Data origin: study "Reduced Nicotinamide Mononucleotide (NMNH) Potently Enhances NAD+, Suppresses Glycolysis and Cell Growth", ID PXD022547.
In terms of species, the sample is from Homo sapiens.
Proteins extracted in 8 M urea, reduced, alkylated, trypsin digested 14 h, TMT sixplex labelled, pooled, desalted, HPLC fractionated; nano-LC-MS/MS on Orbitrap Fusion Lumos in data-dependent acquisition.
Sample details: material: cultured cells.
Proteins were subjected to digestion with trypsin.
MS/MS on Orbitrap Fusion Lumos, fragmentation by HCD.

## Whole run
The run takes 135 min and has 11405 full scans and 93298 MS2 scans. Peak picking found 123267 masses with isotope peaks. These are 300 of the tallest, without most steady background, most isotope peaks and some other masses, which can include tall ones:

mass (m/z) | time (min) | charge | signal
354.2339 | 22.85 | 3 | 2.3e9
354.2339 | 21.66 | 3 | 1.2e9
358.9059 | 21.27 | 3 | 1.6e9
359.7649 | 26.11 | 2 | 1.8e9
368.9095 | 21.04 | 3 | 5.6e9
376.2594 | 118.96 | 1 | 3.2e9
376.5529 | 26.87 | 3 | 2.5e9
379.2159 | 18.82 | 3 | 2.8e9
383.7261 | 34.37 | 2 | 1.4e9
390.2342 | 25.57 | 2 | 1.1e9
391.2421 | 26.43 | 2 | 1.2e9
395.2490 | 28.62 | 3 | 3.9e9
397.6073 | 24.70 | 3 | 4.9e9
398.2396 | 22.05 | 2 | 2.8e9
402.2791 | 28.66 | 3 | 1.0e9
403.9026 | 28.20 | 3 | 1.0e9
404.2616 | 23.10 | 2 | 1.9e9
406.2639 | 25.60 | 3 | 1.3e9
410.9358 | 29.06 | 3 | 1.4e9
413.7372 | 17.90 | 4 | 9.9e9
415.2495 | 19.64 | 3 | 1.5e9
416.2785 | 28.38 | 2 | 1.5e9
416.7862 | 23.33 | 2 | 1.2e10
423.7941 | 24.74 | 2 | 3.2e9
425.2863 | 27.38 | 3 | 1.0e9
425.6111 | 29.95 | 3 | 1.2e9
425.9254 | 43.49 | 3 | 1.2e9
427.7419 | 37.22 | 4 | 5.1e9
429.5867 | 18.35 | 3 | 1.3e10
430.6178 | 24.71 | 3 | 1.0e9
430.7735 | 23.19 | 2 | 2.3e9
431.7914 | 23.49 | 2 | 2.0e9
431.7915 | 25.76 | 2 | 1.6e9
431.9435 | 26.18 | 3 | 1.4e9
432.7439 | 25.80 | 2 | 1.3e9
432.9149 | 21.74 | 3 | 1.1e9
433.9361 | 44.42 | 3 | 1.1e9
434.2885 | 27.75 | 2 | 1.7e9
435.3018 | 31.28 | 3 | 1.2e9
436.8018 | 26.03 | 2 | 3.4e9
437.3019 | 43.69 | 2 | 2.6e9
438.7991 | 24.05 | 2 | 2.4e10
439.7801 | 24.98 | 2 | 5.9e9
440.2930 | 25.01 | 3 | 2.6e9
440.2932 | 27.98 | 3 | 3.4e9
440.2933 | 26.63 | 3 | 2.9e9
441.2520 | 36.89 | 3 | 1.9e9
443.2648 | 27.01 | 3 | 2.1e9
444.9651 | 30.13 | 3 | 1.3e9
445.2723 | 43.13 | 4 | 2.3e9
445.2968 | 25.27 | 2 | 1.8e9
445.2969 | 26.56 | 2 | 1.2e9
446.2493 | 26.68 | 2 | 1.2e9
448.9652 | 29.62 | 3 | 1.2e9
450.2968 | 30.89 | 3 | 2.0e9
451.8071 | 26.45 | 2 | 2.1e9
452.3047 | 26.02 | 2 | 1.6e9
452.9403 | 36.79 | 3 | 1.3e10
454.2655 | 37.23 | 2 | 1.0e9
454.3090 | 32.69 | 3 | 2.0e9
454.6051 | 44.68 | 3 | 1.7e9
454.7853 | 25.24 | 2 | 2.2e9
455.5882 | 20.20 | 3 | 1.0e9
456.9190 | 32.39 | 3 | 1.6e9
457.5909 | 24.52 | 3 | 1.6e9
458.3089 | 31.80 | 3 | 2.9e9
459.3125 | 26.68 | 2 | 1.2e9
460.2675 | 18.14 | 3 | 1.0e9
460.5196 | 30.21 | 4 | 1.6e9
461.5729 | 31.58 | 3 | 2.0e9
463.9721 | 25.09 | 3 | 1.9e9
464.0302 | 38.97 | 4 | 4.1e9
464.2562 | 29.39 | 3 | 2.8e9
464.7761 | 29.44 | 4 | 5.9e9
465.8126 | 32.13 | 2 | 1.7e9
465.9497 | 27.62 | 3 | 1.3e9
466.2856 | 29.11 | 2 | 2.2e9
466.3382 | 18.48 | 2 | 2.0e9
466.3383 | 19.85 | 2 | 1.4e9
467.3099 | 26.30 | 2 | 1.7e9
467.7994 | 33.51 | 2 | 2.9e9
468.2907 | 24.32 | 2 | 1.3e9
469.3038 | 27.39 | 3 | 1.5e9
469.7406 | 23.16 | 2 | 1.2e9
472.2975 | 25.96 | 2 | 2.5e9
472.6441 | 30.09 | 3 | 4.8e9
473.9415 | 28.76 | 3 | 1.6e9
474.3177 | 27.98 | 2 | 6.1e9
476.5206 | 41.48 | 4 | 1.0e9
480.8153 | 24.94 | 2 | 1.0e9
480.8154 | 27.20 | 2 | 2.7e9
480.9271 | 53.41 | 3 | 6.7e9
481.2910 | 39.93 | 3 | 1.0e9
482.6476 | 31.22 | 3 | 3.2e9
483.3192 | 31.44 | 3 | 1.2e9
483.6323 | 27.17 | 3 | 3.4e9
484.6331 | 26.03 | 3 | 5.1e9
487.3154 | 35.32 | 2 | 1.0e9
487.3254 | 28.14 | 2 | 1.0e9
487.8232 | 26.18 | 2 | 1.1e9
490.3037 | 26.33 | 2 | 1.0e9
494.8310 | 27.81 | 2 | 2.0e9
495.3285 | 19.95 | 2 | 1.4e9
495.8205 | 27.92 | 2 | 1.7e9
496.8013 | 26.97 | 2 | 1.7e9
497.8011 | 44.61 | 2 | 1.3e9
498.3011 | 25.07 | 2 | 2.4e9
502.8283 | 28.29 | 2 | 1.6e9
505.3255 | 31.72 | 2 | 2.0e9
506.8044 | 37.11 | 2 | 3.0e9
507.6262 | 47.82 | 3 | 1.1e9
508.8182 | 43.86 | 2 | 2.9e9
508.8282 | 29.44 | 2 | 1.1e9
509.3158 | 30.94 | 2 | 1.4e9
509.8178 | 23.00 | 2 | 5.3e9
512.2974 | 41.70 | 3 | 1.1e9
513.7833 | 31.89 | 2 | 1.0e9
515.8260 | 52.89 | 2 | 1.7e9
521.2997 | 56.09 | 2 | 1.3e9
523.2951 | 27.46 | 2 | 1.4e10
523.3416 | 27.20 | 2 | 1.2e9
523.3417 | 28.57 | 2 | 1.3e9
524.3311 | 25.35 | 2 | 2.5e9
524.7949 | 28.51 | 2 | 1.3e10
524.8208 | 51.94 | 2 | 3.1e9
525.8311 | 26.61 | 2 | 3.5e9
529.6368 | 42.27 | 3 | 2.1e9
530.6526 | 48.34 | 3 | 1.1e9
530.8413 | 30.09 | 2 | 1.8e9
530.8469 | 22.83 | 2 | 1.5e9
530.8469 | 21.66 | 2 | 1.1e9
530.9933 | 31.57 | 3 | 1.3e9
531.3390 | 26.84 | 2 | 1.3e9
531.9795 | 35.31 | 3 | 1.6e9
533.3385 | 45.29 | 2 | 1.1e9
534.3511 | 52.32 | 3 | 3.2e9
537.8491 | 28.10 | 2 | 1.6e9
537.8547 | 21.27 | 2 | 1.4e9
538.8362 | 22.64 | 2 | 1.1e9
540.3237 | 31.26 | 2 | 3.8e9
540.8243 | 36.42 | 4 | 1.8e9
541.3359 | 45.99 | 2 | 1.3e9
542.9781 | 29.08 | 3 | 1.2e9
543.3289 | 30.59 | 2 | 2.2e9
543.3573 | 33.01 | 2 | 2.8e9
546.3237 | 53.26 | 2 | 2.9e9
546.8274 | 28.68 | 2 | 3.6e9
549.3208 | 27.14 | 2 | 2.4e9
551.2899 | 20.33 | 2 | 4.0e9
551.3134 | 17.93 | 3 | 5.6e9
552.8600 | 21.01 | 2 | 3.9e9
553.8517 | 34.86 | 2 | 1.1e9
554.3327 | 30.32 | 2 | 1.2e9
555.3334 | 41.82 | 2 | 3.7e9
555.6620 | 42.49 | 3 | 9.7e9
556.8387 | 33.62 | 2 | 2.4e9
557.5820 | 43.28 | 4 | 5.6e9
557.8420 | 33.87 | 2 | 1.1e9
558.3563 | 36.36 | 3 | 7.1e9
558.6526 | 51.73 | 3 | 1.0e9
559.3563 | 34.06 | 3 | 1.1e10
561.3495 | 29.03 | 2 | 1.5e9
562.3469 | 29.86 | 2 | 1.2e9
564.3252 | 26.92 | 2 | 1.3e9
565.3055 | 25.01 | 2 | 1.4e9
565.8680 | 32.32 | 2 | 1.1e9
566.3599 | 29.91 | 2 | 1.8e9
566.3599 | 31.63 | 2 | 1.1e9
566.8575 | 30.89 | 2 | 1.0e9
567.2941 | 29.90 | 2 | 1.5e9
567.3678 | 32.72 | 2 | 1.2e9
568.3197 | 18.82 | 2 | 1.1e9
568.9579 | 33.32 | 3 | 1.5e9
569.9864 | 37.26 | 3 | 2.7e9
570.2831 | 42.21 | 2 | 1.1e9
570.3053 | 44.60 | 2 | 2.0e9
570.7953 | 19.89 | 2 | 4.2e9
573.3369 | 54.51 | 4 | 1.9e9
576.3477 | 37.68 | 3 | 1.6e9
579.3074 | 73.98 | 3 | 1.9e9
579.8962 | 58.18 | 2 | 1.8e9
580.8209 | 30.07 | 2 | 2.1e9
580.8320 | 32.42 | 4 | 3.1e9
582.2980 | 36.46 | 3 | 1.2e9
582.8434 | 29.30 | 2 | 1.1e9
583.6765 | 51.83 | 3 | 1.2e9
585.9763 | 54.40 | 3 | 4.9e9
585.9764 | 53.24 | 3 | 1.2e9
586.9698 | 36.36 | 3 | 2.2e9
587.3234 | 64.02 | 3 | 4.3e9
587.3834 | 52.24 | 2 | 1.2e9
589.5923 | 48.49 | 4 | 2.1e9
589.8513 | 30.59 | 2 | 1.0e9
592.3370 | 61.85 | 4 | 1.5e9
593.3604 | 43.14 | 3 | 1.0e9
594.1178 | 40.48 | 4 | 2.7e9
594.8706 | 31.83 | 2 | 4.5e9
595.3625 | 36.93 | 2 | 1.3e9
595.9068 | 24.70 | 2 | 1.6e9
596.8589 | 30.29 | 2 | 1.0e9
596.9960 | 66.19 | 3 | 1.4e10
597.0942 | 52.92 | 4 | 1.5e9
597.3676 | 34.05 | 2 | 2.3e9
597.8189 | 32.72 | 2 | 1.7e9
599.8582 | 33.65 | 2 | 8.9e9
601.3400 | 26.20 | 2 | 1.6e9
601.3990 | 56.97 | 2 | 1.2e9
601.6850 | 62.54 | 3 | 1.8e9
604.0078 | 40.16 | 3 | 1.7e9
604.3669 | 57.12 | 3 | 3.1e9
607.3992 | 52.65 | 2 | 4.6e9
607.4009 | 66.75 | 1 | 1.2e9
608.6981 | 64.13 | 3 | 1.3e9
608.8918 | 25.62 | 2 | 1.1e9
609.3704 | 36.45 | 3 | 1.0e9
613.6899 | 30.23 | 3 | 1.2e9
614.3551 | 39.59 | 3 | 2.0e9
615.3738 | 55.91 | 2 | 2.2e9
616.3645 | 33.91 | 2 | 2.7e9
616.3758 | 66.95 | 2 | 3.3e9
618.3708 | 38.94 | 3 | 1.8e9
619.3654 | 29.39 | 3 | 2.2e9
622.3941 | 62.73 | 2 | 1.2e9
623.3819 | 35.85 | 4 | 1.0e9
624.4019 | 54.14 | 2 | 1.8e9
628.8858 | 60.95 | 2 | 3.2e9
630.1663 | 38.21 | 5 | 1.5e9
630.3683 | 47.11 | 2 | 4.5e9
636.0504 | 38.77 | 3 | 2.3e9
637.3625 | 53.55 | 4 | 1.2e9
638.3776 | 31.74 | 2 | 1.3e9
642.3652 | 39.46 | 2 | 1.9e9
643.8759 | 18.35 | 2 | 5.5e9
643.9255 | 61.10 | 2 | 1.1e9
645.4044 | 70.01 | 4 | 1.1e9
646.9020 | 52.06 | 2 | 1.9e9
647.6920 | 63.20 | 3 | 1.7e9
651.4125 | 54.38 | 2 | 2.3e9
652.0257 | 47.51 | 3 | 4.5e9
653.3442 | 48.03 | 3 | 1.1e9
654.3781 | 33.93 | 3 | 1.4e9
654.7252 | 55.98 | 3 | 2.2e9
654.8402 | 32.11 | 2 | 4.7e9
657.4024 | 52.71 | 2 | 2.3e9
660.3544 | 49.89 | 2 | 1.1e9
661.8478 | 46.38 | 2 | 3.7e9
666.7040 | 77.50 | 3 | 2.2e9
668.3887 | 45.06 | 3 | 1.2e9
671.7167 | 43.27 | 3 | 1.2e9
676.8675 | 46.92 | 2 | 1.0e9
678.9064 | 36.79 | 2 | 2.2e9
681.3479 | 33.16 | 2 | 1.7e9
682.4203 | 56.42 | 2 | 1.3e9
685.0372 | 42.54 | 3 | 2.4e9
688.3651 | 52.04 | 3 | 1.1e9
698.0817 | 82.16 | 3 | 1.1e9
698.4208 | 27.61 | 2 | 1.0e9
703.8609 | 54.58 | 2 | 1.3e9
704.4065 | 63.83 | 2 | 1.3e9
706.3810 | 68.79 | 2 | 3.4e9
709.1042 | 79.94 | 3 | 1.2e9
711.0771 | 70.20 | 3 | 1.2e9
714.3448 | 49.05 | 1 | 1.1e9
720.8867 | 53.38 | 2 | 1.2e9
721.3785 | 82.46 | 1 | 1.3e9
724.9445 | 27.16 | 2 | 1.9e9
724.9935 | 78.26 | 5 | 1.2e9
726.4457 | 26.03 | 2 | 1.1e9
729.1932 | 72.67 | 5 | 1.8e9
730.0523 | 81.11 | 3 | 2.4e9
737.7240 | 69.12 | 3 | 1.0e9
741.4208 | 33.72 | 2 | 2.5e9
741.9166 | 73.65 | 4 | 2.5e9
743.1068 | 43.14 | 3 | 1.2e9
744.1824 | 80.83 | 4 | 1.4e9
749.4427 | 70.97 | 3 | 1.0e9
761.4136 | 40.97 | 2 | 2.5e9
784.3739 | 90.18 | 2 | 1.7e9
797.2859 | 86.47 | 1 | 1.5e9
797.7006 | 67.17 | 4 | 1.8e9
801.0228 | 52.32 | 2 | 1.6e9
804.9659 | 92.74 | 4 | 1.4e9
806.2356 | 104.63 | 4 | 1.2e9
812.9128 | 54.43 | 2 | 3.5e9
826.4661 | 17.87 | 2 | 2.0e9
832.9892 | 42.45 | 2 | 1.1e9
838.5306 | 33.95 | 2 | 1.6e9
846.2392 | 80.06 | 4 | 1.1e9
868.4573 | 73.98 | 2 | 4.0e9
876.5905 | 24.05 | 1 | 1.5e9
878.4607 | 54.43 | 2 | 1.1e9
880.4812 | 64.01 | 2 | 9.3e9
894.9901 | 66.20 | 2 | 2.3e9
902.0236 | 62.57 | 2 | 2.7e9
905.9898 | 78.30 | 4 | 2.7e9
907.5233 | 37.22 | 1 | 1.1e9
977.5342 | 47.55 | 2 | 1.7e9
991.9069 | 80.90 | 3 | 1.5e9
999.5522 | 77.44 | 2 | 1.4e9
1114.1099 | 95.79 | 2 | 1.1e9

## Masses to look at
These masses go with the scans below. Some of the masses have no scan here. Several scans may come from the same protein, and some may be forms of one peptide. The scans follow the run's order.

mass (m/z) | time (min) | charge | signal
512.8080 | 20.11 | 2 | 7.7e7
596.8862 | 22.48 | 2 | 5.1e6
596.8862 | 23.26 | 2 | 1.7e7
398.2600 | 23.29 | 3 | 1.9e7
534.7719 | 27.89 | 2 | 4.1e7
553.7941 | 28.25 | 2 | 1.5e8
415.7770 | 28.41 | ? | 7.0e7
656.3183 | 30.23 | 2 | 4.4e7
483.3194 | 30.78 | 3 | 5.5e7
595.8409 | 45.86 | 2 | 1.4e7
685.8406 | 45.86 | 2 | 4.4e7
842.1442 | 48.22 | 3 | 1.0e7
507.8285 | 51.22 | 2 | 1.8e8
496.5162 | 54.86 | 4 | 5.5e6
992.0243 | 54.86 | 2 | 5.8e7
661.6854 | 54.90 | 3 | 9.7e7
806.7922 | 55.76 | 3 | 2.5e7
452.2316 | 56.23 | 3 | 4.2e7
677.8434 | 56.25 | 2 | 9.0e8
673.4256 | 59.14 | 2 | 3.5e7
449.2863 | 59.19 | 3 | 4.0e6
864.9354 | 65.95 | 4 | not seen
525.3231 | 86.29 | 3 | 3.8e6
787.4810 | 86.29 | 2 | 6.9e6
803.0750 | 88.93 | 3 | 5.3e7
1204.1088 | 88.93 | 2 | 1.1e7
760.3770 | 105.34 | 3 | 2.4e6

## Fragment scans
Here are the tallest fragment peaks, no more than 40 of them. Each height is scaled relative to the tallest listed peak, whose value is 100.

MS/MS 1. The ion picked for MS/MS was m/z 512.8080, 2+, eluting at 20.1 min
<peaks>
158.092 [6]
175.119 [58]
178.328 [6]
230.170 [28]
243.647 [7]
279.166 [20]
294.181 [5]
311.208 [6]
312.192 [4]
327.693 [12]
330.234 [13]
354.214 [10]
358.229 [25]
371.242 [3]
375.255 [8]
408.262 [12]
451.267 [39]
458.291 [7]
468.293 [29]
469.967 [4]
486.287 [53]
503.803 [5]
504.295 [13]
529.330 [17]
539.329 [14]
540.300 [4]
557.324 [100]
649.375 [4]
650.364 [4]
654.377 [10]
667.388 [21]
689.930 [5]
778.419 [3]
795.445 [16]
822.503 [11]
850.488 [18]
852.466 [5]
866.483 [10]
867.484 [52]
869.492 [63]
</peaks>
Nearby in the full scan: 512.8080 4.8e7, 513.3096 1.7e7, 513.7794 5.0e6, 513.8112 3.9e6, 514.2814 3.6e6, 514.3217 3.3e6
Candidate sequences:
#1 [TMT6plex]-QQAPPVR (confidence 0.99)
Source protein: Dihydropyrimidinase-related protein 2 (DPYSL2, Q16555)
Assignments: 158.092 = y1-NH3; 175.119 = y1; 230.170 = intact tag; 294.181 = PPV internal; 330.234 = a1; 354.214 = y3-NH3; 358.229 = b1; 371.242 = y3; 451.267 = y4-NH3; 458.291 = a2; 468.293 = y4; 486.287 = b2; 503.803 = prec-H2O 2+; 504.295 = prec-NH3 2+; 529.330 = a3; 539.329 = y5; 540.300 = b3-NH3; 557.324 = b3; 650.364 = y6-NH3; 654.377 = b4; 667.388 = y6

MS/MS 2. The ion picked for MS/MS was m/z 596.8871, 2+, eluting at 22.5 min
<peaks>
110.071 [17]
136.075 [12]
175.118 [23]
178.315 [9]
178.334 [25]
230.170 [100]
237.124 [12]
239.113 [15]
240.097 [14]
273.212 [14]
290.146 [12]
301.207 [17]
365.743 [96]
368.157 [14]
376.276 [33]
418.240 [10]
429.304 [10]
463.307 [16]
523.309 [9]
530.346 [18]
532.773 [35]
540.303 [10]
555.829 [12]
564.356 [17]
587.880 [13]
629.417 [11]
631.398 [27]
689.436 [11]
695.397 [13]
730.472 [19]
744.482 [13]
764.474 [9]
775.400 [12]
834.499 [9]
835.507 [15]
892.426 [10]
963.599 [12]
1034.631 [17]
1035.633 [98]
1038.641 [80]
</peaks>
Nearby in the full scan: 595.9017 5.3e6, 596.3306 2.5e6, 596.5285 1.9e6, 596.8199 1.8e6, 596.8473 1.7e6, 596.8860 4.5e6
Candidate sequences:
#1 K[TMT6plex]ASLTSK[TMT6plex] (confidence 0.45)
#2 [TMT6plex]-KASLTSK[TMT6plex] (confidence 0.25)
Source protein: Ubiquitin-associated protein 2-like (UBAP2L, Q14157) (or a close relative), if the peptide is right
Assignments for the first candidate: 230.170 = intact tag; 365.743 = b5 2+; 376.276 = y1; 429.304 = b2; 463.307 = y2; 564.356 = y3; 587.880 = prec-H2O 2+; 629.417 = b4; 730.472 = b5; 764.474 = y5; 835.507 = y6

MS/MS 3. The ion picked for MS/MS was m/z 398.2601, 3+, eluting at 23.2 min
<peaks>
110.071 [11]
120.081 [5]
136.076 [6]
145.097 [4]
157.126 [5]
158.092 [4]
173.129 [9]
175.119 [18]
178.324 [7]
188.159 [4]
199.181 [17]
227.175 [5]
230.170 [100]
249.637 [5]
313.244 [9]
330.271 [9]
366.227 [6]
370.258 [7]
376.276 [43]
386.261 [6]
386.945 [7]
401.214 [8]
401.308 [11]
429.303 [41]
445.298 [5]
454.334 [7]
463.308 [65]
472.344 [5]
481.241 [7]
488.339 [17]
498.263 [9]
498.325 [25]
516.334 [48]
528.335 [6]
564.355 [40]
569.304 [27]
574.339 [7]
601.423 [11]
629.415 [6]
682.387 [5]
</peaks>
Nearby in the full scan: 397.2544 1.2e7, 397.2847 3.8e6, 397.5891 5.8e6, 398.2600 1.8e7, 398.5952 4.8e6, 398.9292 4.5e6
Candidate sequences:
#1 K[TMT6plex]ASLTSK[TMT6plex] (confidence 0.80)
Source protein: Ubiquitin-associated protein 2-like (UBAP2L, Q14157) (or a close relative), if the peptide is right
Assignments: 230.170 = intact tag; 330.271 = a1; 376.276 = y1; 401.308 = a2; 429.303 = b2; 445.298 = y2-H2O; 463.308 = y2; 488.339 = a3; 498.325 = b3-H2O; 516.334 = b3; 564.355 = y3; 601.423 = a4; 629.415 = b4

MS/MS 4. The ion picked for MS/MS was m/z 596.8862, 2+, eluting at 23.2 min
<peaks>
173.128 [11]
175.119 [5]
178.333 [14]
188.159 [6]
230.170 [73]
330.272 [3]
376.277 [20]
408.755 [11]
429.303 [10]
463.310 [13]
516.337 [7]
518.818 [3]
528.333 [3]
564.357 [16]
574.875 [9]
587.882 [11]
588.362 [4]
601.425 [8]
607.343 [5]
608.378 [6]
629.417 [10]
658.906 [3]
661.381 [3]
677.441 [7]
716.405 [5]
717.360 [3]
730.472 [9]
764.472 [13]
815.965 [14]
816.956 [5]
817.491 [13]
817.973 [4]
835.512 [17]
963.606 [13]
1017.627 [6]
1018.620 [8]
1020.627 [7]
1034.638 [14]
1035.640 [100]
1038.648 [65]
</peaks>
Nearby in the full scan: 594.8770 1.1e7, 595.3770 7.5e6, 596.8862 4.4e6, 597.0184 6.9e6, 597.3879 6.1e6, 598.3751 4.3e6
Candidate sequences:
#1 K[TMT6plex]ASLTSK[TMT6plex] (confidence 0.75)
#2 [TMT6plex]-KASLTSK[TMT6plex] (confidence 0.15)
Source protein: Ubiquitin-associated protein 2-like (UBAP2L, Q14157) (or a close relative)
Assignments for the first candidate: 230.170 = intact tag; 330.272 = a1; 376.277 = y1; 429.303 = b2; 463.310 = y2; 516.337 = b3; 564.357 = y3; 587.882 = prec-H2O 2+; 601.425 = a4; 629.417 = b4; 677.441 = y4; 730.472 = b5; 764.472 = y5; 835.512 = y6

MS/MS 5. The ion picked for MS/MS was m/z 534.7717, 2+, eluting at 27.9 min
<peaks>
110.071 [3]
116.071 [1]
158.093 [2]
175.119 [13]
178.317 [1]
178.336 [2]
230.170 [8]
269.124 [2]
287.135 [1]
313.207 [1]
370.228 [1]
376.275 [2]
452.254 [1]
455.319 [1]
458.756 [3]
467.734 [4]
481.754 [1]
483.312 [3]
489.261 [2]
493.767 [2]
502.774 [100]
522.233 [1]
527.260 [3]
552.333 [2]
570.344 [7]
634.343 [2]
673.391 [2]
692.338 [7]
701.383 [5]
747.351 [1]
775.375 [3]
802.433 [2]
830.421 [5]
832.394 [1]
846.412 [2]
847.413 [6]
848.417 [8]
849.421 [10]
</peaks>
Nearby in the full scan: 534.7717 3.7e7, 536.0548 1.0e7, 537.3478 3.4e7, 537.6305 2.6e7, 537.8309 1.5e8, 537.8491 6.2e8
Candidate sequences:
#1 [TMT6plex]-M[Oxidation]GLSMER (confidence 0.90)
Source protein: Heterogeneous nuclear ribonucleoprotein M (HNRNPM, P52272)
Assignments: 158.093 = y1-NH3; 175.119 = y1; 230.170 = intact tag; 287.135 = y2-NH3; 370.228 = b2-CH4SO; 483.312 = b3-CH4SO; 502.774 = prec-CH4SO 2+; 522.233 = y4; 570.344 = b4-CH4SO; 634.343 = b4; 692.338 = y6; 701.383 = b5-CH4SO

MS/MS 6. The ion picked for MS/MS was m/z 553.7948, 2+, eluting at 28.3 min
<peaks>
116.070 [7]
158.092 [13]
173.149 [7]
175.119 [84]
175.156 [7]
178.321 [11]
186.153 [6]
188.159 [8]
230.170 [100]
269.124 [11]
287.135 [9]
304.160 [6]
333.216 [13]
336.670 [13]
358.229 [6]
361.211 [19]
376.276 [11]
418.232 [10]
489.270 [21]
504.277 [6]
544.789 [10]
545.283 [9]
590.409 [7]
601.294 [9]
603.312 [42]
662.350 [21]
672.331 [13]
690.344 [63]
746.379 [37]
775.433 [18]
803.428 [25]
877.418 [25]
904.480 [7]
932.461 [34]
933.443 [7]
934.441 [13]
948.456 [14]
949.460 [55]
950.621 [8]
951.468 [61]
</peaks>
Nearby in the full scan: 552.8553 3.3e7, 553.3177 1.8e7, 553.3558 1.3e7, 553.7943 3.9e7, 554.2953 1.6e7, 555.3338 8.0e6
Candidate sequences:
#1 [TMT6plex]-MGANSLER (confidence 0.99)
Source protein: Heterogeneous nuclear ribonucleoprotein M (HNRNPM, P52272)
Assignments: 158.092 = y1-NH3; 175.119 = y1; 230.170 = intact tag; 287.135 = y2-NH3; 304.160 = y2; 333.216 = a1; 336.670 = y6-NH3 2+; 361.211 = b1; 418.232 = b2; 489.270 = b3; 504.277 = y4; 544.789 = prec-H2O 2+; 545.283 = prec-NH3 2+; 601.294 = y5-NH3; 603.312 = b4; 662.350 = a5; 672.331 = b5-H2O; 690.344 = b5; 746.379 = y7; 775.433 = a6; 803.428 = b6

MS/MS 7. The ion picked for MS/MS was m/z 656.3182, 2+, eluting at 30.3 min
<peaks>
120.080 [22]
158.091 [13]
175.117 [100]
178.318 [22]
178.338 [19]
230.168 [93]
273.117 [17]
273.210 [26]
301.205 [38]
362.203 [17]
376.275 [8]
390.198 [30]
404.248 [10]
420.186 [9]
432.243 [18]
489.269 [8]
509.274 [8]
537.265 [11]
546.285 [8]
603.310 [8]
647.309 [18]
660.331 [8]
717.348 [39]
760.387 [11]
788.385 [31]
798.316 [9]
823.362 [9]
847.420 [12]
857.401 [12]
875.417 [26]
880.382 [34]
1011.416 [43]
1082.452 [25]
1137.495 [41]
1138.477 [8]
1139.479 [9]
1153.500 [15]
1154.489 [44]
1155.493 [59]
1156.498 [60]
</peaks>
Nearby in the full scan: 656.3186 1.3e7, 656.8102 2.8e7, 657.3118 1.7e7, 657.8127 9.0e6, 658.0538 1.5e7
Candidate sequences:
#1 [TMT6plex]-AMGGGGGASFDR (confidence 0.99)
Source protein: Heterogeneous nuclear ribonucleoprotein M (HNRNPM, P52272)
Assignments: 120.080 = imm F; 158.091 = y1-NH3; 175.117 = y1; 230.168 = intact tag; 273.117 = y2-NH3; 273.210 = a1; 301.205 = b1; 404.248 = a2; 420.186 = y3-NH3; 432.243 = b2; 489.269 = b3; 546.285 = b4; 603.310 = b5; 647.309 = prec-H2O 2+; 660.331 = b6; 717.348 = b7; 760.387 = a8; 788.385 = b8; 823.362 = y9; 847.420 = a9; 857.401 = b9-H2O; 875.417 = b9; 880.382 = y10; 1011.416 = y11

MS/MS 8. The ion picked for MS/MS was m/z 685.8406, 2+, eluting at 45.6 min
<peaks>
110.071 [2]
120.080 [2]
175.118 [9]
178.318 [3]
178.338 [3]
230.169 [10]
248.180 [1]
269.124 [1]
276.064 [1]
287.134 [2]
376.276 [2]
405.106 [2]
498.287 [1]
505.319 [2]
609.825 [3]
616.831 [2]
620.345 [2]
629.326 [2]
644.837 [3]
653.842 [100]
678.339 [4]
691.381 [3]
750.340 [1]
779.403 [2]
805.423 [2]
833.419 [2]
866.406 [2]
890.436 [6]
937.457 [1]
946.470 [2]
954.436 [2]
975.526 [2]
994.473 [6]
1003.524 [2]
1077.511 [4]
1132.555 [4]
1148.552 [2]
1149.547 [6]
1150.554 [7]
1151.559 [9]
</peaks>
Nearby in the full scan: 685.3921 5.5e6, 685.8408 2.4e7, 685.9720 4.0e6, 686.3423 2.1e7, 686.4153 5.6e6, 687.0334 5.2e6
Candidate sequences:
#1 [TMT6plex]-M[Oxidation]GAGMGFGLER (confidence 0.90)
Source protein: Heterogeneous nuclear ribonucleoprotein M (HNRNPM, P52272)
Assignments: 120.080 = imm F; 175.118 = y1; 230.169 = intact tag; 287.134 = y2-NH3; 498.287 = b4-CH4SO; 629.326 = b5-CH4SO; 653.842 = prec-CH4SO 2+; 750.340 = b6; 833.419 = b7-CH4SO; 866.406 = y8; 890.436 = b8-CH4SO; 937.457 = y9; 954.436 = b8; 994.473 = y10; 1003.524 = b9-CH4SO; 1132.555 = b10-CH4SO

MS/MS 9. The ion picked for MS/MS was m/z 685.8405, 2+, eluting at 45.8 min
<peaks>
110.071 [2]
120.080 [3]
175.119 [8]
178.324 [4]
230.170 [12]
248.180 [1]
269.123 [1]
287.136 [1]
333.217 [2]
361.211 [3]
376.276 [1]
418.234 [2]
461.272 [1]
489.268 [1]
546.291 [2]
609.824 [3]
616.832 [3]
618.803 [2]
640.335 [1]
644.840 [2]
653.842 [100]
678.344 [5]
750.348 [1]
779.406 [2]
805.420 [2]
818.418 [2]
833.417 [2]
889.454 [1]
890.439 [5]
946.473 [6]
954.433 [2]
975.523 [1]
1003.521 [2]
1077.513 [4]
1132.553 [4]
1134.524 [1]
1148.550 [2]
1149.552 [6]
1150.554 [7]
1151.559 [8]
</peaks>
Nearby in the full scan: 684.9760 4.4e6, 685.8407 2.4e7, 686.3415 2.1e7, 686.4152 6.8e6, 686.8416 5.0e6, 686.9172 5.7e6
The same precursor as scan 8 and at about the same time. A modification may sit on another residue here, which would move the fragments between the two sites. The peaks in common include that scan's b6, b8 and y1.
Candidate sequences:
#1 [TMT6plex]-MGAGM[Oxidation]GFGLER (confidence 0.90)
Source protein: Heterogeneous nuclear ribonucleoprotein M (HNRNPM, P52272)
Assignments: 120.080 = imm F; 175.119 = y1; 230.170 = intact tag; 287.136 = y2-NH3; 333.217 = a1; 361.211 = b1; 418.234 = b2; 461.272 = a3; 489.268 = b3; 546.291 = b4; 653.842 = prec-CH4SO 2+; 750.348 = b6; 818.418 = y8-CH4SO; 833.417 = b7-CH4SO; 889.454 = y9-CH4SO; 890.439 = b8-CH4SO; 946.473 = y10-CH4SO; 954.433 = b8; 1003.521 = b9-CH4SO

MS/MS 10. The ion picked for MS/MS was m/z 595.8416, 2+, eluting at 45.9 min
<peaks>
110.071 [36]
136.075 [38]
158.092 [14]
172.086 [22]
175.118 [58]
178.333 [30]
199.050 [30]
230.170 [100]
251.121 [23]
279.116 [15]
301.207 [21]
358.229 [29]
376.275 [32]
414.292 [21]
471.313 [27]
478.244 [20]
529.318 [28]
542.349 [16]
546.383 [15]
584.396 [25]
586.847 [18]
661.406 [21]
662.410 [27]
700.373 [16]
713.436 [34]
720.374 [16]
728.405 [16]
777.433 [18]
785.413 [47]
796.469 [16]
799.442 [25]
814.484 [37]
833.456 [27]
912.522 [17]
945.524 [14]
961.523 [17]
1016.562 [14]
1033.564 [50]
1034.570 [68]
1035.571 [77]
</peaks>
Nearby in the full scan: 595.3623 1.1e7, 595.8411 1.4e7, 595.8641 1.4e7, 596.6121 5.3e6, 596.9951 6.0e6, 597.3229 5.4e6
Candidate sequences:
#1 [TMT6plex]-QLLETMAR (confidence 0.99)
Source protein: Oxysterol-binding protein-related protein 1 (OSBPL1A, Q9BXW6)
Assignments: 158.092 = y1-NH3; 175.118 = y1; 230.170 = intact tag; 358.229 = b1; 471.313 = b2; 478.244 = y4; 584.396 = b3; 713.436 = b4; 720.374 = y6; 796.469 = b5-H2O; 814.484 = b5; 833.456 = y7; 945.524 = b6; 1016.562 = b7

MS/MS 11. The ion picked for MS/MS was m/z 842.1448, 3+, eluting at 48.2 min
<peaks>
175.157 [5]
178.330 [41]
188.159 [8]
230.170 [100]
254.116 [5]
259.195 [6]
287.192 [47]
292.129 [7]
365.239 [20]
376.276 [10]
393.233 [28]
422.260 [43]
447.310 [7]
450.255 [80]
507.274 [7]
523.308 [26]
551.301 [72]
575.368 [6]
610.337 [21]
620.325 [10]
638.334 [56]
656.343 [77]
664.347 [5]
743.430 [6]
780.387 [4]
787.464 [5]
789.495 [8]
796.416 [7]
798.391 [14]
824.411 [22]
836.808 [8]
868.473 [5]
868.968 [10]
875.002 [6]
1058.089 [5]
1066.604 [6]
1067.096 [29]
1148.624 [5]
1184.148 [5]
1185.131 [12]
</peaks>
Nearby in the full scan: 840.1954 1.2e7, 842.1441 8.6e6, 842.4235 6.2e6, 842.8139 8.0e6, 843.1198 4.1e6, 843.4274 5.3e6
Candidate sequences:
#1 [TMT6plex]-YPSSISSSPQK[TMT6plex]DLTQAK[TMT6plex] (confidence 0.90)
Source protein: Ubiquitin-associated protein 2-like (UBAP2L, Q14157)
Assignments: 230.170 = intact tag; 365.239 = a1; 376.276 = y1; 393.233 = b1; 447.310 = y2; 575.368 = y3; 664.347 = b4; 787.464 = y10 2+; 789.495 = y5; 868.473 = b12 2+; 868.968 = b12 2+ isotope; 1058.089 = y16-NH3 2+; 1066.604 = y16 2+

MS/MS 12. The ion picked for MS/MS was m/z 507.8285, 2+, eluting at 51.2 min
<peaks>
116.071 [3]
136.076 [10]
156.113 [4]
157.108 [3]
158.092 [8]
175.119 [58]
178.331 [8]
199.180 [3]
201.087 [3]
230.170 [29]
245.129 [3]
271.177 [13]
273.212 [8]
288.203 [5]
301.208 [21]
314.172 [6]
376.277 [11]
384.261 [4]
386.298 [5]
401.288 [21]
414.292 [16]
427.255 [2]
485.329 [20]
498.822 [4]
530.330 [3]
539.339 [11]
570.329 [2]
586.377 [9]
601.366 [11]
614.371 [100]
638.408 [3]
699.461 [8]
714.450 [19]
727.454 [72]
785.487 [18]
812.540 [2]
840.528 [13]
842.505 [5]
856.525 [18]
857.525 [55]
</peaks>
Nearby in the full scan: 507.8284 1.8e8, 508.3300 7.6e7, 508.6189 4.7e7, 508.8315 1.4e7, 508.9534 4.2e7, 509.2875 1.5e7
Candidate sequences:
#1 [TMT6plex]-AIAELIR (confidence 0.50)
#2 [TMT6plex]-ALAELLR (confidence 0.50)
Source protein: Coiled-coil domain-containing protein 12 (CCDC12, Q8WUD4) (or a close relative)
Assignments for the first candidate: 157.108 = y1-H2O; 158.092 = y1-NH3; 175.119 = y1; 201.087 = AE internal; 230.170 = intact tag; 271.177 = y2-NH3; 273.212 = a1; 288.203 = y2; 301.208 = b1; 314.172 = IAE internal; 384.261 = y3-NH3; 386.298 = a2; 401.288 = y3; 414.292 = b2; 427.255 = IAEL internal; 485.329 = b3; 498.822 = prec-H2O 2+; 530.330 = y4; 586.377 = a4; 601.366 = y5; 614.371 = b4; 699.461 = a5; 714.450 = y6; 727.454 = b5

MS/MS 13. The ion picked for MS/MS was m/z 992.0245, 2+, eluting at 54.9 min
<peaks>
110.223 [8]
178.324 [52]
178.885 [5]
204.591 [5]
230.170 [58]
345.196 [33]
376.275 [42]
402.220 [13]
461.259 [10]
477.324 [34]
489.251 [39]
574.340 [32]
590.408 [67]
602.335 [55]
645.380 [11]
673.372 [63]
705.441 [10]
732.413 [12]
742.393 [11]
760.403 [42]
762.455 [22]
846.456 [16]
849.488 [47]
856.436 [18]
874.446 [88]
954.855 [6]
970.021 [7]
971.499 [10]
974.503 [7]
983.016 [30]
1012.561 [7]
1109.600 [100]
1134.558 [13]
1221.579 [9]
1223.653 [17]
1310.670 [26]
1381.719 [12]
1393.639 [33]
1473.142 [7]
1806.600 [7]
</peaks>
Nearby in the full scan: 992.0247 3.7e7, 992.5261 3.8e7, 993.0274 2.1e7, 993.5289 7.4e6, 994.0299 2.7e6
Candidate sequences:
#1 [TMT6plex]-DGSLASNPYSGDLTK[TMT6plex] (confidence 0.99)
Source protein: Ubiquitin-associated protein 2-like (UBAP2L, Q14157)
Assignments: 230.170 = intact tag; 345.196 = b1; 376.275 = y1; 402.220 = b2; 461.259 = a3; 477.324 = y2; 489.251 = b3; 574.340 = a4; 590.408 = y3; 602.335 = b4; 645.380 = a5; 673.372 = b5; 705.441 = y4; 732.413 = a6; 742.393 = b6-H2O; 760.403 = b6; 762.455 = y5; 846.456 = a7; 849.488 = y6; 856.436 = b7-H2O; 874.446 = b7; 971.499 = b8; 983.016 = prec-H2O 2+; 1012.561 = y7; 1109.600 = y8; 1134.558 = b9; 1223.653 = y9; 1310.670 = y10; 1381.719 = y11; 1393.639 = b12

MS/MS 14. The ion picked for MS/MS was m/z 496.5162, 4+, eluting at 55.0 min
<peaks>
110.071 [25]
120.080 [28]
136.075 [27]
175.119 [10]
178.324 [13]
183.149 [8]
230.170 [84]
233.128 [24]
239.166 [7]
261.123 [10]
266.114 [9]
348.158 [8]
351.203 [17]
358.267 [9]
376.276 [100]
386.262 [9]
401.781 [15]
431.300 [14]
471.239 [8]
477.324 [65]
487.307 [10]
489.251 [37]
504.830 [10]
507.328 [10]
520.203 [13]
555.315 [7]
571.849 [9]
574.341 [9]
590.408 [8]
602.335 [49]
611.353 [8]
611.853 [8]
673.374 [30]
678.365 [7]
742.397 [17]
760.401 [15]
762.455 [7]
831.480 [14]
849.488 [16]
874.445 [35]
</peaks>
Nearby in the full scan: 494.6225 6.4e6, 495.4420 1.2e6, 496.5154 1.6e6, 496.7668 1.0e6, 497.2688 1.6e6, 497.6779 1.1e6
Same neutral mass as scan 13, at another charge and at about the same time. Recurring here: scan 13's b5, b6, b7, y1, y2, y3, y5 and y6.
Candidate sequences:
#1 [TMT6plex]-DGSLASNPYSGDLTK[TMT6plex] (confidence 0.99)
Source protein: Ubiquitin-associated protein 2-like (UBAP2L, Q14157)
Assignments: 136.075 = imm Y; 230.170 = intact tag; 233.128 = PY-CO internal; 239.166 = y2 2+; 261.123 = PY internal; 348.158 = PYS internal; 358.267 = y1-H2O; 376.276 = y1; 471.239 = b3-H2O; 477.324 = y2; 489.251 = b3; 520.203 = PYSGD internal; 574.341 = a4; 590.408 = y3; 602.335 = b4; 673.374 = b5; 742.397 = b6-H2O; 760.401 = b6; 762.455 = y5; 831.480 = y6-H2O; 849.488 = y6; 874.445 = b7

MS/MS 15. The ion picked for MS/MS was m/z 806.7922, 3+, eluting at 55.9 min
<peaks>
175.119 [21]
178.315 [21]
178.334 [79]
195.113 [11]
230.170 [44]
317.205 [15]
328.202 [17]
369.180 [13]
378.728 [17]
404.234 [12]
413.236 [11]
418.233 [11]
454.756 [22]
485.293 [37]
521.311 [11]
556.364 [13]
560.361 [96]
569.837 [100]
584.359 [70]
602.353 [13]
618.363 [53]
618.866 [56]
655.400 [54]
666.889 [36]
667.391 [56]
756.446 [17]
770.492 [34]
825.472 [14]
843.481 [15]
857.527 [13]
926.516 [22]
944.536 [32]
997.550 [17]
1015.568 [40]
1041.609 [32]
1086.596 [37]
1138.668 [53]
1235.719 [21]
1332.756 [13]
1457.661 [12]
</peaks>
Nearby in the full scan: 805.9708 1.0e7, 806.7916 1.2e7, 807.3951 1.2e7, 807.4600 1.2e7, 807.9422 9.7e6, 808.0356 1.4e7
Candidate sequences:
#1 [TMT6plex]-SPAVATSTAAPPPPSSPLPSK[TMT6plex] (confidence 0.99)
Source protein: Ubiquitin-associated protein 2-like (UBAP2L, Q14157)
Assignments: 195.113 = PP internal; 230.170 = intact tag; 317.205 = b1; 369.180 = PPSS internal; 485.293 = b3; 521.311 = y8 2+; 556.364 = a4; 560.361 = y3; 569.837 = y9 2+; 584.359 = b4; 618.363 = y10 2+; 618.866 = y10 2+ isotope; 655.400 = b5; 666.889 = y11 2+; 667.391 = y11 2+ isotope; 756.446 = b6; 770.492 = y5; 825.472 = b7-H2O; 843.481 = b7; 857.527 = y6; 926.516 = b8-H2O; 944.536 = b8; 997.550 = b9-H2O; 1015.568 = b9; 1041.609 = y8; 1086.596 = b10; 1138.668 = y9; 1235.719 = y10; 1332.756 = y11

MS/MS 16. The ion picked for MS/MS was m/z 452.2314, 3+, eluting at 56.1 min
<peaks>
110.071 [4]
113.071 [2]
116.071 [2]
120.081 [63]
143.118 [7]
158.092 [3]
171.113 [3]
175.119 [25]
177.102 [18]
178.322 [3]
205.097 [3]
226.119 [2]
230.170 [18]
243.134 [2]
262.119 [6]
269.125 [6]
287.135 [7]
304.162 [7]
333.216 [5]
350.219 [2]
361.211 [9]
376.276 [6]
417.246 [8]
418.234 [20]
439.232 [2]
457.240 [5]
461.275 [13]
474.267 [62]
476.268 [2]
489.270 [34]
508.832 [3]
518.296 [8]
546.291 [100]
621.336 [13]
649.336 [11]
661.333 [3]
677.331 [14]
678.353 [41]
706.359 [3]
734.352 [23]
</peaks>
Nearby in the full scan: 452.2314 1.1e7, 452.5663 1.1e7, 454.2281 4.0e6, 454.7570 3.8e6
Compared with scan 9, the neutral mass is about 15.99 Da lighter. The peaks in common include scan 9's b1, b2, b3, b4 and y1. Shifted by that mass: that scan's b6 to 734.352.
Candidate sequences:
#1 [TMT6plex]-MGAGMGFGLER (confidence 0.99)
Source protein: Heterogeneous nuclear ribonucleoprotein M (HNRNPM, P52272)
Assignments: 120.081 = imm F; 143.118 = GL-CO internal; 158.092 = y1-NH3; 171.113 = GL internal; 175.119 = y1; 177.102 = GF-CO internal; 205.097 = GF internal; 230.170 = intact tag; 243.134 = LE internal; 262.119 = GFG internal; 287.135 = y2-NH3; 304.162 = y2; 333.216 = a1; 361.211 = b1; 417.246 = y3; 418.234 = b2; 457.240 = y4-NH3; 461.275 = a3; 474.267 = y4; 489.270 = b3; 518.296 = a4; 546.291 = b4; 621.336 = y5; 649.336 = a5; 661.333 = y6-NH3; 677.331 = b5; 678.353 = y6; 706.359 = a6; 734.352 = b6

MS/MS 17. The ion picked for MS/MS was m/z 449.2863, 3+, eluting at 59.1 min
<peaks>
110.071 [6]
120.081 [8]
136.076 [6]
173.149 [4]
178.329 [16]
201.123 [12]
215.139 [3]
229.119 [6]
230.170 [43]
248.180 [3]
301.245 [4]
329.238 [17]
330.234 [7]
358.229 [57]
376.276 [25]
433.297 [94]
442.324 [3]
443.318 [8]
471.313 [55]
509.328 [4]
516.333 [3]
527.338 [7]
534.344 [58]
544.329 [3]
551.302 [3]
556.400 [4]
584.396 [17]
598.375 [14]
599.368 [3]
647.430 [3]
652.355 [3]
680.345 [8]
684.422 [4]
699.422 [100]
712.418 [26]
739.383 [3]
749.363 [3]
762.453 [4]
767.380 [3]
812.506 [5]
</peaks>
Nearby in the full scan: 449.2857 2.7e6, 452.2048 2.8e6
Candidate sequences:
#1 [TMT6plex]-QLIDITGK[TMT6plex] (confidence 0.99)
Source protein: Ubiquitin-associated protein 2-like (UBAP2L, Q14157)
Assignments: 201.123 = ID-CO internal; 215.139 = IT internal; 229.119 = ID internal; 230.170 = intact tag; 330.234 = a1; 358.229 = b1; 376.276 = y1; 433.297 = y2; 443.318 = a2; 471.313 = b2; 516.333 = y3-H2O; 534.344 = y3; 556.400 = a3; 584.396 = b3; 647.430 = y4; 699.422 = b4; 762.453 = y5; 812.506 = b5

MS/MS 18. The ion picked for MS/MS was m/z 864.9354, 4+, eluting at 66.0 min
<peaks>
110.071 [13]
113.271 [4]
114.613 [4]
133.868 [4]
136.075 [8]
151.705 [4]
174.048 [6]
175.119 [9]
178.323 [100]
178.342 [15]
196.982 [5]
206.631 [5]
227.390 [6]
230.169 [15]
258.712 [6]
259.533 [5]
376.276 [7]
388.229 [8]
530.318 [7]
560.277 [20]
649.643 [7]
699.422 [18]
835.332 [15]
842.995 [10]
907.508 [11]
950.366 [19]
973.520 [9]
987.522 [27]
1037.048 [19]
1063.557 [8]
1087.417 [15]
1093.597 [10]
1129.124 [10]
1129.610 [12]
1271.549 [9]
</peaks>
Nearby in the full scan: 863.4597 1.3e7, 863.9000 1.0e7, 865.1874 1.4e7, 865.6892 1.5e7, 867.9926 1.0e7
Candidate sequences:
#1 [TMT6plex]-QLIDITGK[TMT6plex]NQDEC[Carbamidomethyl]VIALHDC[Carbamidomethyl]N[Deamidated]GDVNR (confidence 0.99)
Source protein: Ubiquitin-associated protein 2-like (UBAP2L, Q14157)
Assignments: 110.071 = imm H; 175.119 = y1; 230.169 = intact tag; 388.229 = y3; 560.277 = y5; 699.422 = b4; 835.332 = y7; 842.995 = b11 2+; 907.508 = b12 2+; 950.366 = y8; 987.522 = b13 2+; 1037.048 = b14 2+; 1087.417 = y9; 1093.597 = b15 2+; 1129.124 = b16 2+; 1271.549 = y11

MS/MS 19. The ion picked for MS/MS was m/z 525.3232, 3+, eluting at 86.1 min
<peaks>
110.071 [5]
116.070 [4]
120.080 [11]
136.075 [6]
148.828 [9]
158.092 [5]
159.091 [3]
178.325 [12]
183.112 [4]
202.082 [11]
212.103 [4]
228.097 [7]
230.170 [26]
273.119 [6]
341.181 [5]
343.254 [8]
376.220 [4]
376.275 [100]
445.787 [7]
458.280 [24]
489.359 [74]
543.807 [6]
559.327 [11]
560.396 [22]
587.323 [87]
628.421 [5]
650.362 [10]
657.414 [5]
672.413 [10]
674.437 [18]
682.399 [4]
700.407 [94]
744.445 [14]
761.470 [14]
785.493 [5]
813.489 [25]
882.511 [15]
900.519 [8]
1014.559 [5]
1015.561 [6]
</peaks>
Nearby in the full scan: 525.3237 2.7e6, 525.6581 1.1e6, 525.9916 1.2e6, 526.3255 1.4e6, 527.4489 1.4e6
Candidate sequences:
#1 [TMT6plex]-IN[Deamidated]EILSNALK[TMT6plex] (confidence 0.99)
Source protein: Heterogeneous nuclear ribonucleoprotein M (HNRNPM, P52272)
Assignments: 202.082 = SN internal; 230.170 = intact tag; 273.119 = SNA internal; 343.254 = b1; 376.275 = y1; 458.280 = b2; 489.359 = y2; 559.327 = a3; 560.396 = y3; 587.323 = b3; 657.414 = y4-NH3; 672.413 = a4; 674.437 = y4; 682.399 = b4-H2O; 700.407 = b4; 744.445 = y5-NH3; 761.470 = y5; 785.493 = a5; 813.489 = b5; 882.511 = b6-H2O; 900.519 = b6; 1014.559 = b7; 1015.561 = b7 isotope

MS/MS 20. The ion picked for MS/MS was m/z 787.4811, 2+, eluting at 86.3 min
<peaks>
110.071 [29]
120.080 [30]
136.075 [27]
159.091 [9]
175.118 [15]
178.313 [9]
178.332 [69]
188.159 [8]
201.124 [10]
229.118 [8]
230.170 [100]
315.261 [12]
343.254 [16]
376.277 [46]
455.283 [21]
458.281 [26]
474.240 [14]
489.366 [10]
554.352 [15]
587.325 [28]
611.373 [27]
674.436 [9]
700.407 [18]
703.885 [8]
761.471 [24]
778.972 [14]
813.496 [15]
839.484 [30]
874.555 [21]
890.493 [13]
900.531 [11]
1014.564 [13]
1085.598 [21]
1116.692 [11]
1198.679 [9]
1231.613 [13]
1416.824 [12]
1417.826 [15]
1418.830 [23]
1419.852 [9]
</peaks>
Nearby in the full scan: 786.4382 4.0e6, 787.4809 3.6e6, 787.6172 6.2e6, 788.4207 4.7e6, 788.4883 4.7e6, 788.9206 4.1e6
The same neutral mass as scan 19, at another charge and at about the same time. Recurring here: that scan's b4, b5, b6, b7, y1, y2, y4 and y5.
Candidate sequences:
#1 [TMT6plex]-IN[Deamidated]EILSNALK[TMT6plex] (confidence 0.99)
Source protein: Heterogeneous nuclear ribonucleoprotein M (HNRNPM, P52272)
Assignments: 230.170 = intact tag; 315.261 = a1; 343.254 = b1; 376.277 = y1; 458.281 = b2; 489.366 = y2; 587.325 = b3; 674.436 = y4; 700.407 = b4; 761.471 = y5; 778.972 = prec-NH3 2+; 813.496 = b5; 874.555 = y6; 900.531 = b6; 1014.564 = b7; 1085.598 = b8; 1116.692 = y8; 1198.679 = b9

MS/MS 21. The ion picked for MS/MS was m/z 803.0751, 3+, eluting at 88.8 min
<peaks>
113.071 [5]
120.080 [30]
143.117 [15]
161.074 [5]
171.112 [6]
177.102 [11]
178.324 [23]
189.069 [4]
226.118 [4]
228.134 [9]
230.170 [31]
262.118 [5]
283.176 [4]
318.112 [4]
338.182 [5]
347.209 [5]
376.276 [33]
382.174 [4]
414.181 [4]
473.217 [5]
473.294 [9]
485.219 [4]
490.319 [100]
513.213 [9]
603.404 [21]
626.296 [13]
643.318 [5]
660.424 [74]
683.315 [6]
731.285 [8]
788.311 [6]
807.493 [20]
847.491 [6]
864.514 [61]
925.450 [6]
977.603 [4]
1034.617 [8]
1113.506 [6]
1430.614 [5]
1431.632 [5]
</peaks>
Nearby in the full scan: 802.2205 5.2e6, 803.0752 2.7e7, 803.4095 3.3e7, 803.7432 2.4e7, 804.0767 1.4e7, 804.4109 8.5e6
Candidate sequences:
#1 GIGMGNIGPAGMGMEGIGFGINK[TMT6plex] (confidence 0.99)
Source protein: Heterogeneous nuclear ribonucleoprotein M (HNRNPM, P52272)
Assignments: 120.080 = imm F; 143.117 = a2; 161.074 = GM-CO internal; 171.112 = b2; 189.069 = GM internal; 226.118 = GPA internal; 228.134 = b3; 230.170 = intact tag; 262.118 = GFG internal; 318.112 = GME internal; 376.276 = y1; 414.181 = PAGMG internal; 473.294 = y2-NH3; 490.319 = y2; 513.213 = b6-NH3; 603.404 = y3; 626.296 = b7-NH3; 643.318 = b7; 660.424 = y4; 683.315 = b8-NH3; 807.493 = y5; 847.491 = y6-NH3; 864.514 = y6; 925.450 = b11; 977.603 = y7; 1034.617 = y8; 1113.506 = b13; 1430.614 = b16

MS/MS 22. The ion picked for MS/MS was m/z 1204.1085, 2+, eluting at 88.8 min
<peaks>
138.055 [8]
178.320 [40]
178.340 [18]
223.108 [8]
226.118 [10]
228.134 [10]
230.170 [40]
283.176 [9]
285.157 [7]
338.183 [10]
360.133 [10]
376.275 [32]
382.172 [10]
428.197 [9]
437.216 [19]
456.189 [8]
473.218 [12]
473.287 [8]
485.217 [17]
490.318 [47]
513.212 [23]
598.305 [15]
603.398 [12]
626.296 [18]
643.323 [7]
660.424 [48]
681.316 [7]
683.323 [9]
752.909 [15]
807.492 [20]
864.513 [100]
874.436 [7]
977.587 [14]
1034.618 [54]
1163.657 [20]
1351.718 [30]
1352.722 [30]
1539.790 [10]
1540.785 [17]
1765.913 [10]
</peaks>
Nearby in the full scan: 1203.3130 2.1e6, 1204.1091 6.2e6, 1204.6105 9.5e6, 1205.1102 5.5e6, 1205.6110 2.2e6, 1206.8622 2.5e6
The same neutral mass as scan 21, in a different charge state and at about the same time. Shared peaks include that scan's b7, y1, y2, y3, y4, y5, y6 and y8.
Candidate sequences:
#1 GIGMGNIGPAGMGMEGIGFGINK[TMT6plex] (confidence 0.98)
Source protein: Heterogeneous nuclear ribonucleoprotein M (HNRNPM, P52272)
Assignments: 226.118 = GPA internal; 228.134 = b3; 230.170 = intact tag; 285.157 = GNI internal; 360.133 = GMGN internal; 376.275 = y1; 473.287 = y2-NH3; 490.318 = y2; 513.212 = b6-NH3; 603.398 = y3; 626.296 = b7-NH3; 643.323 = b7; 660.424 = y4; 683.323 = b8-NH3; 807.492 = y5; 864.513 = y6; 874.436 = y16-NH3 2+; 1034.618 = y8; 1163.657 = y9; 1351.718 = y11; 1352.722 = y11 isotope; 1539.790 = y13; 1540.785 = y13 isotope

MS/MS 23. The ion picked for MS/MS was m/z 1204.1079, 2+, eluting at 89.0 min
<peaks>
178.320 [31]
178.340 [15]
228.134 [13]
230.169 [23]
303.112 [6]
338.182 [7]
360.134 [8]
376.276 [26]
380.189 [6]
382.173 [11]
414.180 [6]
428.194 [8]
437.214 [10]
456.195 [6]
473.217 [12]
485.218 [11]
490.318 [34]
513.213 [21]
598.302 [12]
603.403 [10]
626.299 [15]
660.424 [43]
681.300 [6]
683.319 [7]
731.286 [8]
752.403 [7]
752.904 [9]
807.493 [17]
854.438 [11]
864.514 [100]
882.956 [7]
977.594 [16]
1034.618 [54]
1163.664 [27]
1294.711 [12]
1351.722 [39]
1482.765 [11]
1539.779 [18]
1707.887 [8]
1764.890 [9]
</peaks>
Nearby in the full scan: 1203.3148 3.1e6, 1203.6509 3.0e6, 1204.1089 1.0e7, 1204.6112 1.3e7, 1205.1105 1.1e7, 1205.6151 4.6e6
Same precursor as scan 22 and at about the same time. The peaks in common include scan 22's y3, y4, y5, y6, y8, y9, y11 and y13.
Candidate sequences:
#1 GIGMGNIGPAGMGMEGIGFGINK[TMT6plex] (confidence 0.98)
Source protein: Heterogeneous nuclear ribonucleoprotein M (HNRNPM, P52272)
Assignments: 228.134 = b3; 230.169 = intact tag; 303.112 = MGN internal; 360.134 = GMGN internal; 376.276 = y1; 414.180 = PAGMG internal; 490.318 = y2; 513.213 = b6-NH3; 603.403 = y3; 626.299 = b7-NH3; 660.424 = y4; 683.319 = b8-NH3; 807.493 = y5; 854.438 = y15 2+; 864.514 = y6; 882.956 = y16 2+; 977.594 = y7; 1034.618 = y8; 1163.664 = y9; 1294.711 = y10; 1351.722 = y11; 1482.765 = y12; 1539.779 = y13; 1707.887 = y15; 1764.890 = y16

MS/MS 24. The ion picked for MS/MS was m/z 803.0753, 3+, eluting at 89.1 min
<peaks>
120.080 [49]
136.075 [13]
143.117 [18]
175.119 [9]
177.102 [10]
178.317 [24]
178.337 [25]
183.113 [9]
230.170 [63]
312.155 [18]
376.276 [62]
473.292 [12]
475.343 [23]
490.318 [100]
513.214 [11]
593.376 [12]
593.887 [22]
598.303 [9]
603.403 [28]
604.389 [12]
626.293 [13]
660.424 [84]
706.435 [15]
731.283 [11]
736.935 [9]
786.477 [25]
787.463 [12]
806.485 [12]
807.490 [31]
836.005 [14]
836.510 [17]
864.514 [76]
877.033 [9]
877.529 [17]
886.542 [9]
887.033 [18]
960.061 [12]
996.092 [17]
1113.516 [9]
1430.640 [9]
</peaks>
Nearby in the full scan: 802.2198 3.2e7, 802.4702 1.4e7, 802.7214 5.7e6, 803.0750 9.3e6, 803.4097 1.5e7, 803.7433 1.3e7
The same precursor as scan 21 and at about the same time. The peaks in common include that scan's b13, y1, y2, y3, y4, y5 and y6.
Candidate sequences:
#1 GIGMGNIGPAGMGMEGIGFGINK[TMT6plex] (confidence 0.90)
Source protein: Heterogeneous nuclear ribonucleoprotein M (HNRNPM, P52272)
Assignments: 120.080 = imm F; 143.117 = a2; 230.170 = intact tag; 376.276 = y1; 473.292 = y2-NH3; 490.318 = y2; 513.214 = b6-NH3; 603.403 = y3; 626.293 = b7-NH3; 660.424 = y4; 807.490 = y5; 864.514 = y6; 1113.516 = b13

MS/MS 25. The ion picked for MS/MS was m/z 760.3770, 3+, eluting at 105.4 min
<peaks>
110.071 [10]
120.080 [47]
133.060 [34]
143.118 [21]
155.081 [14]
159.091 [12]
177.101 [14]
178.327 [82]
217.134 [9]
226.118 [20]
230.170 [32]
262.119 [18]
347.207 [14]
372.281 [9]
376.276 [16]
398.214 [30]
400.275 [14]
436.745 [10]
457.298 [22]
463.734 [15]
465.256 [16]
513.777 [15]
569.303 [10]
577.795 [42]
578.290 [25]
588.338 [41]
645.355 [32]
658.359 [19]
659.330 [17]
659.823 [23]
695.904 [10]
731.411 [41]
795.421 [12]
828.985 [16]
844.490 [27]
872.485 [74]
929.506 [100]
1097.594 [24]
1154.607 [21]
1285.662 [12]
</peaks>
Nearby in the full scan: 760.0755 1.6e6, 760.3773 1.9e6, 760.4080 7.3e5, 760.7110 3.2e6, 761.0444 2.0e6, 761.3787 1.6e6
Candidate sequences:
#1 [TMT6plex]-GIGMGNIGPAGMGMEGIGFGIN (confidence 0.90)
Source protein: Heterogeneous nuclear ribonucleoprotein M (HNRNPM, P52272)
Assignments: 120.080 = imm F; 133.060 = y1; 155.081 = GP internal; 226.118 = GPA internal; 230.170 = intact tag; 262.119 = GFG internal; 372.281 = a2; 400.275 = b2; 457.298 = b3; 588.338 = b4; 645.355 = b5; 844.490 = a7; 872.485 = b7; 929.506 = b8; 1097.594 = b10; 1154.607 = b11; 1285.662 = b12

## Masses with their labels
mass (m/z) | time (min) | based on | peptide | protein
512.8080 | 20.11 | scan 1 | [TMT6plex]-QQAPPVR | DPYSL2
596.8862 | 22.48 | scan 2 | K[TMT6plex]ASLTSK[TMT6plex] (only a guess) | UBAP2L (or a close relative), if the peptide is right
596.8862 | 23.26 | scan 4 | K[TMT6plex]ASLTSK[TMT6plex] (site uncertain) | UBAP2L (or a close relative)
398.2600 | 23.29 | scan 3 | K[TMT6plex]ASLTSK[TMT6plex] (uncertain) | UBAP2L (or a close relative), if the peptide is right
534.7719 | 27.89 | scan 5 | [TMT6plex]-M[Oxidation]GLSMER | HNRNPM
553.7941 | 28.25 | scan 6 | [TMT6plex]-MGANSLER | HNRNPM
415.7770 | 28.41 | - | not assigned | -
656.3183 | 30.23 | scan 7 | [TMT6plex]-AMGGGGGASFDR | HNRNPM
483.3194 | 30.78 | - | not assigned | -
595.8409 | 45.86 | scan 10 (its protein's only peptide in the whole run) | [TMT6plex]-QLLETMAR | OSBPL1A (rests on one peptide)
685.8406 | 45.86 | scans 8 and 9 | [TMT6plex]-MGAGM[Oxidation]GFGLER | HNRNPM
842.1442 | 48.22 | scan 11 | [TMT6plex]-YPSSISSSPQK[TMT6plex]DLTQAK[TMT6plex] | UBAP2L
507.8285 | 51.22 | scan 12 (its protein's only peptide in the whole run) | [TMT6plex]-AIAELIR (I or L uncertain) | CCDC12 (or a close relative) (rests on one peptide)
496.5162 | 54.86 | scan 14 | [TMT6plex]-DGSLASNPYSGDLTK[TMT6plex] | UBAP2L
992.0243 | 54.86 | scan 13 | [TMT6plex]-DGSLASNPYSGDLTK[TMT6plex] | UBAP2L
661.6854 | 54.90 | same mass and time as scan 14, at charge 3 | [TMT6plex]-DGSLASNPYSGDLTK[TMT6plex] | UBAP2L
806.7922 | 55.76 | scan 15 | [TMT6plex]-SPAVATSTAAPPPPSSPLPSK[TMT6plex] | UBAP2L
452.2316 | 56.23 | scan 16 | [TMT6plex]-MGAGMGFGLER | HNRNPM
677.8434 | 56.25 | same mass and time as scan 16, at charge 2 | [TMT6plex]-MGAGMGFGLER | HNRNPM
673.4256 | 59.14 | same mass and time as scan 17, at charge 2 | [TMT6plex]-QLIDITGK[TMT6plex] | UBAP2L
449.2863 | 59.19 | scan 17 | [TMT6plex]-QLIDITGK[TMT6plex] | UBAP2L
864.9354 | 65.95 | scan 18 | [TMT6plex]-QLIDITGK[TMT6plex]NQDEC[Carbamidomethyl]VIALHDC[Carbamidomethyl]N[Deamidated]GDVNR | UBAP2L
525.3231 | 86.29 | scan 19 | [TMT6plex]-IN[Deamidated]EILSNALK[TMT6plex] | HNRNPM
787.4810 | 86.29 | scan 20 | [TMT6plex]-IN[Deamidated]EILSNALK[TMT6plex] | HNRNPM
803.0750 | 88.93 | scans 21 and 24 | GIGMGNIGPAGMGMEGIGFGINK[TMT6plex] | HNRNPM
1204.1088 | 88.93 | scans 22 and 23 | GIGMGNIGPAGMGMEGIGFGINK[TMT6plex] | HNRNPM
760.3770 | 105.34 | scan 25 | [TMT6plex]-GIGMGNIGPAGMGMEGIGFGIN | HNRNPM

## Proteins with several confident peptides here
- Scans 4, 11, 13, 14, 15, 17 and 18: 6 peptides of Ubiquitin-associated protein 2-like (UBAP2L, Q14157). These scans cover residues 56-81, 439-459, 491-497, 602-618 and 850-864 of its 1087 residues. 1 of the peptides could also come from a close relative. Scans 2 and 3 may belong here too.
- Scans 5, 6, 7, 8, 9, 16, 19, 20, 21, 22, 23, 24 and 25: 7 peptides of Heterogeneous nuclear ribonucleoprotein M (HNRNPM, P52272). These scans cover residues 323-345, 372-381, 486-496, 525-531, 571-578 and 610-621 of its 730 residues.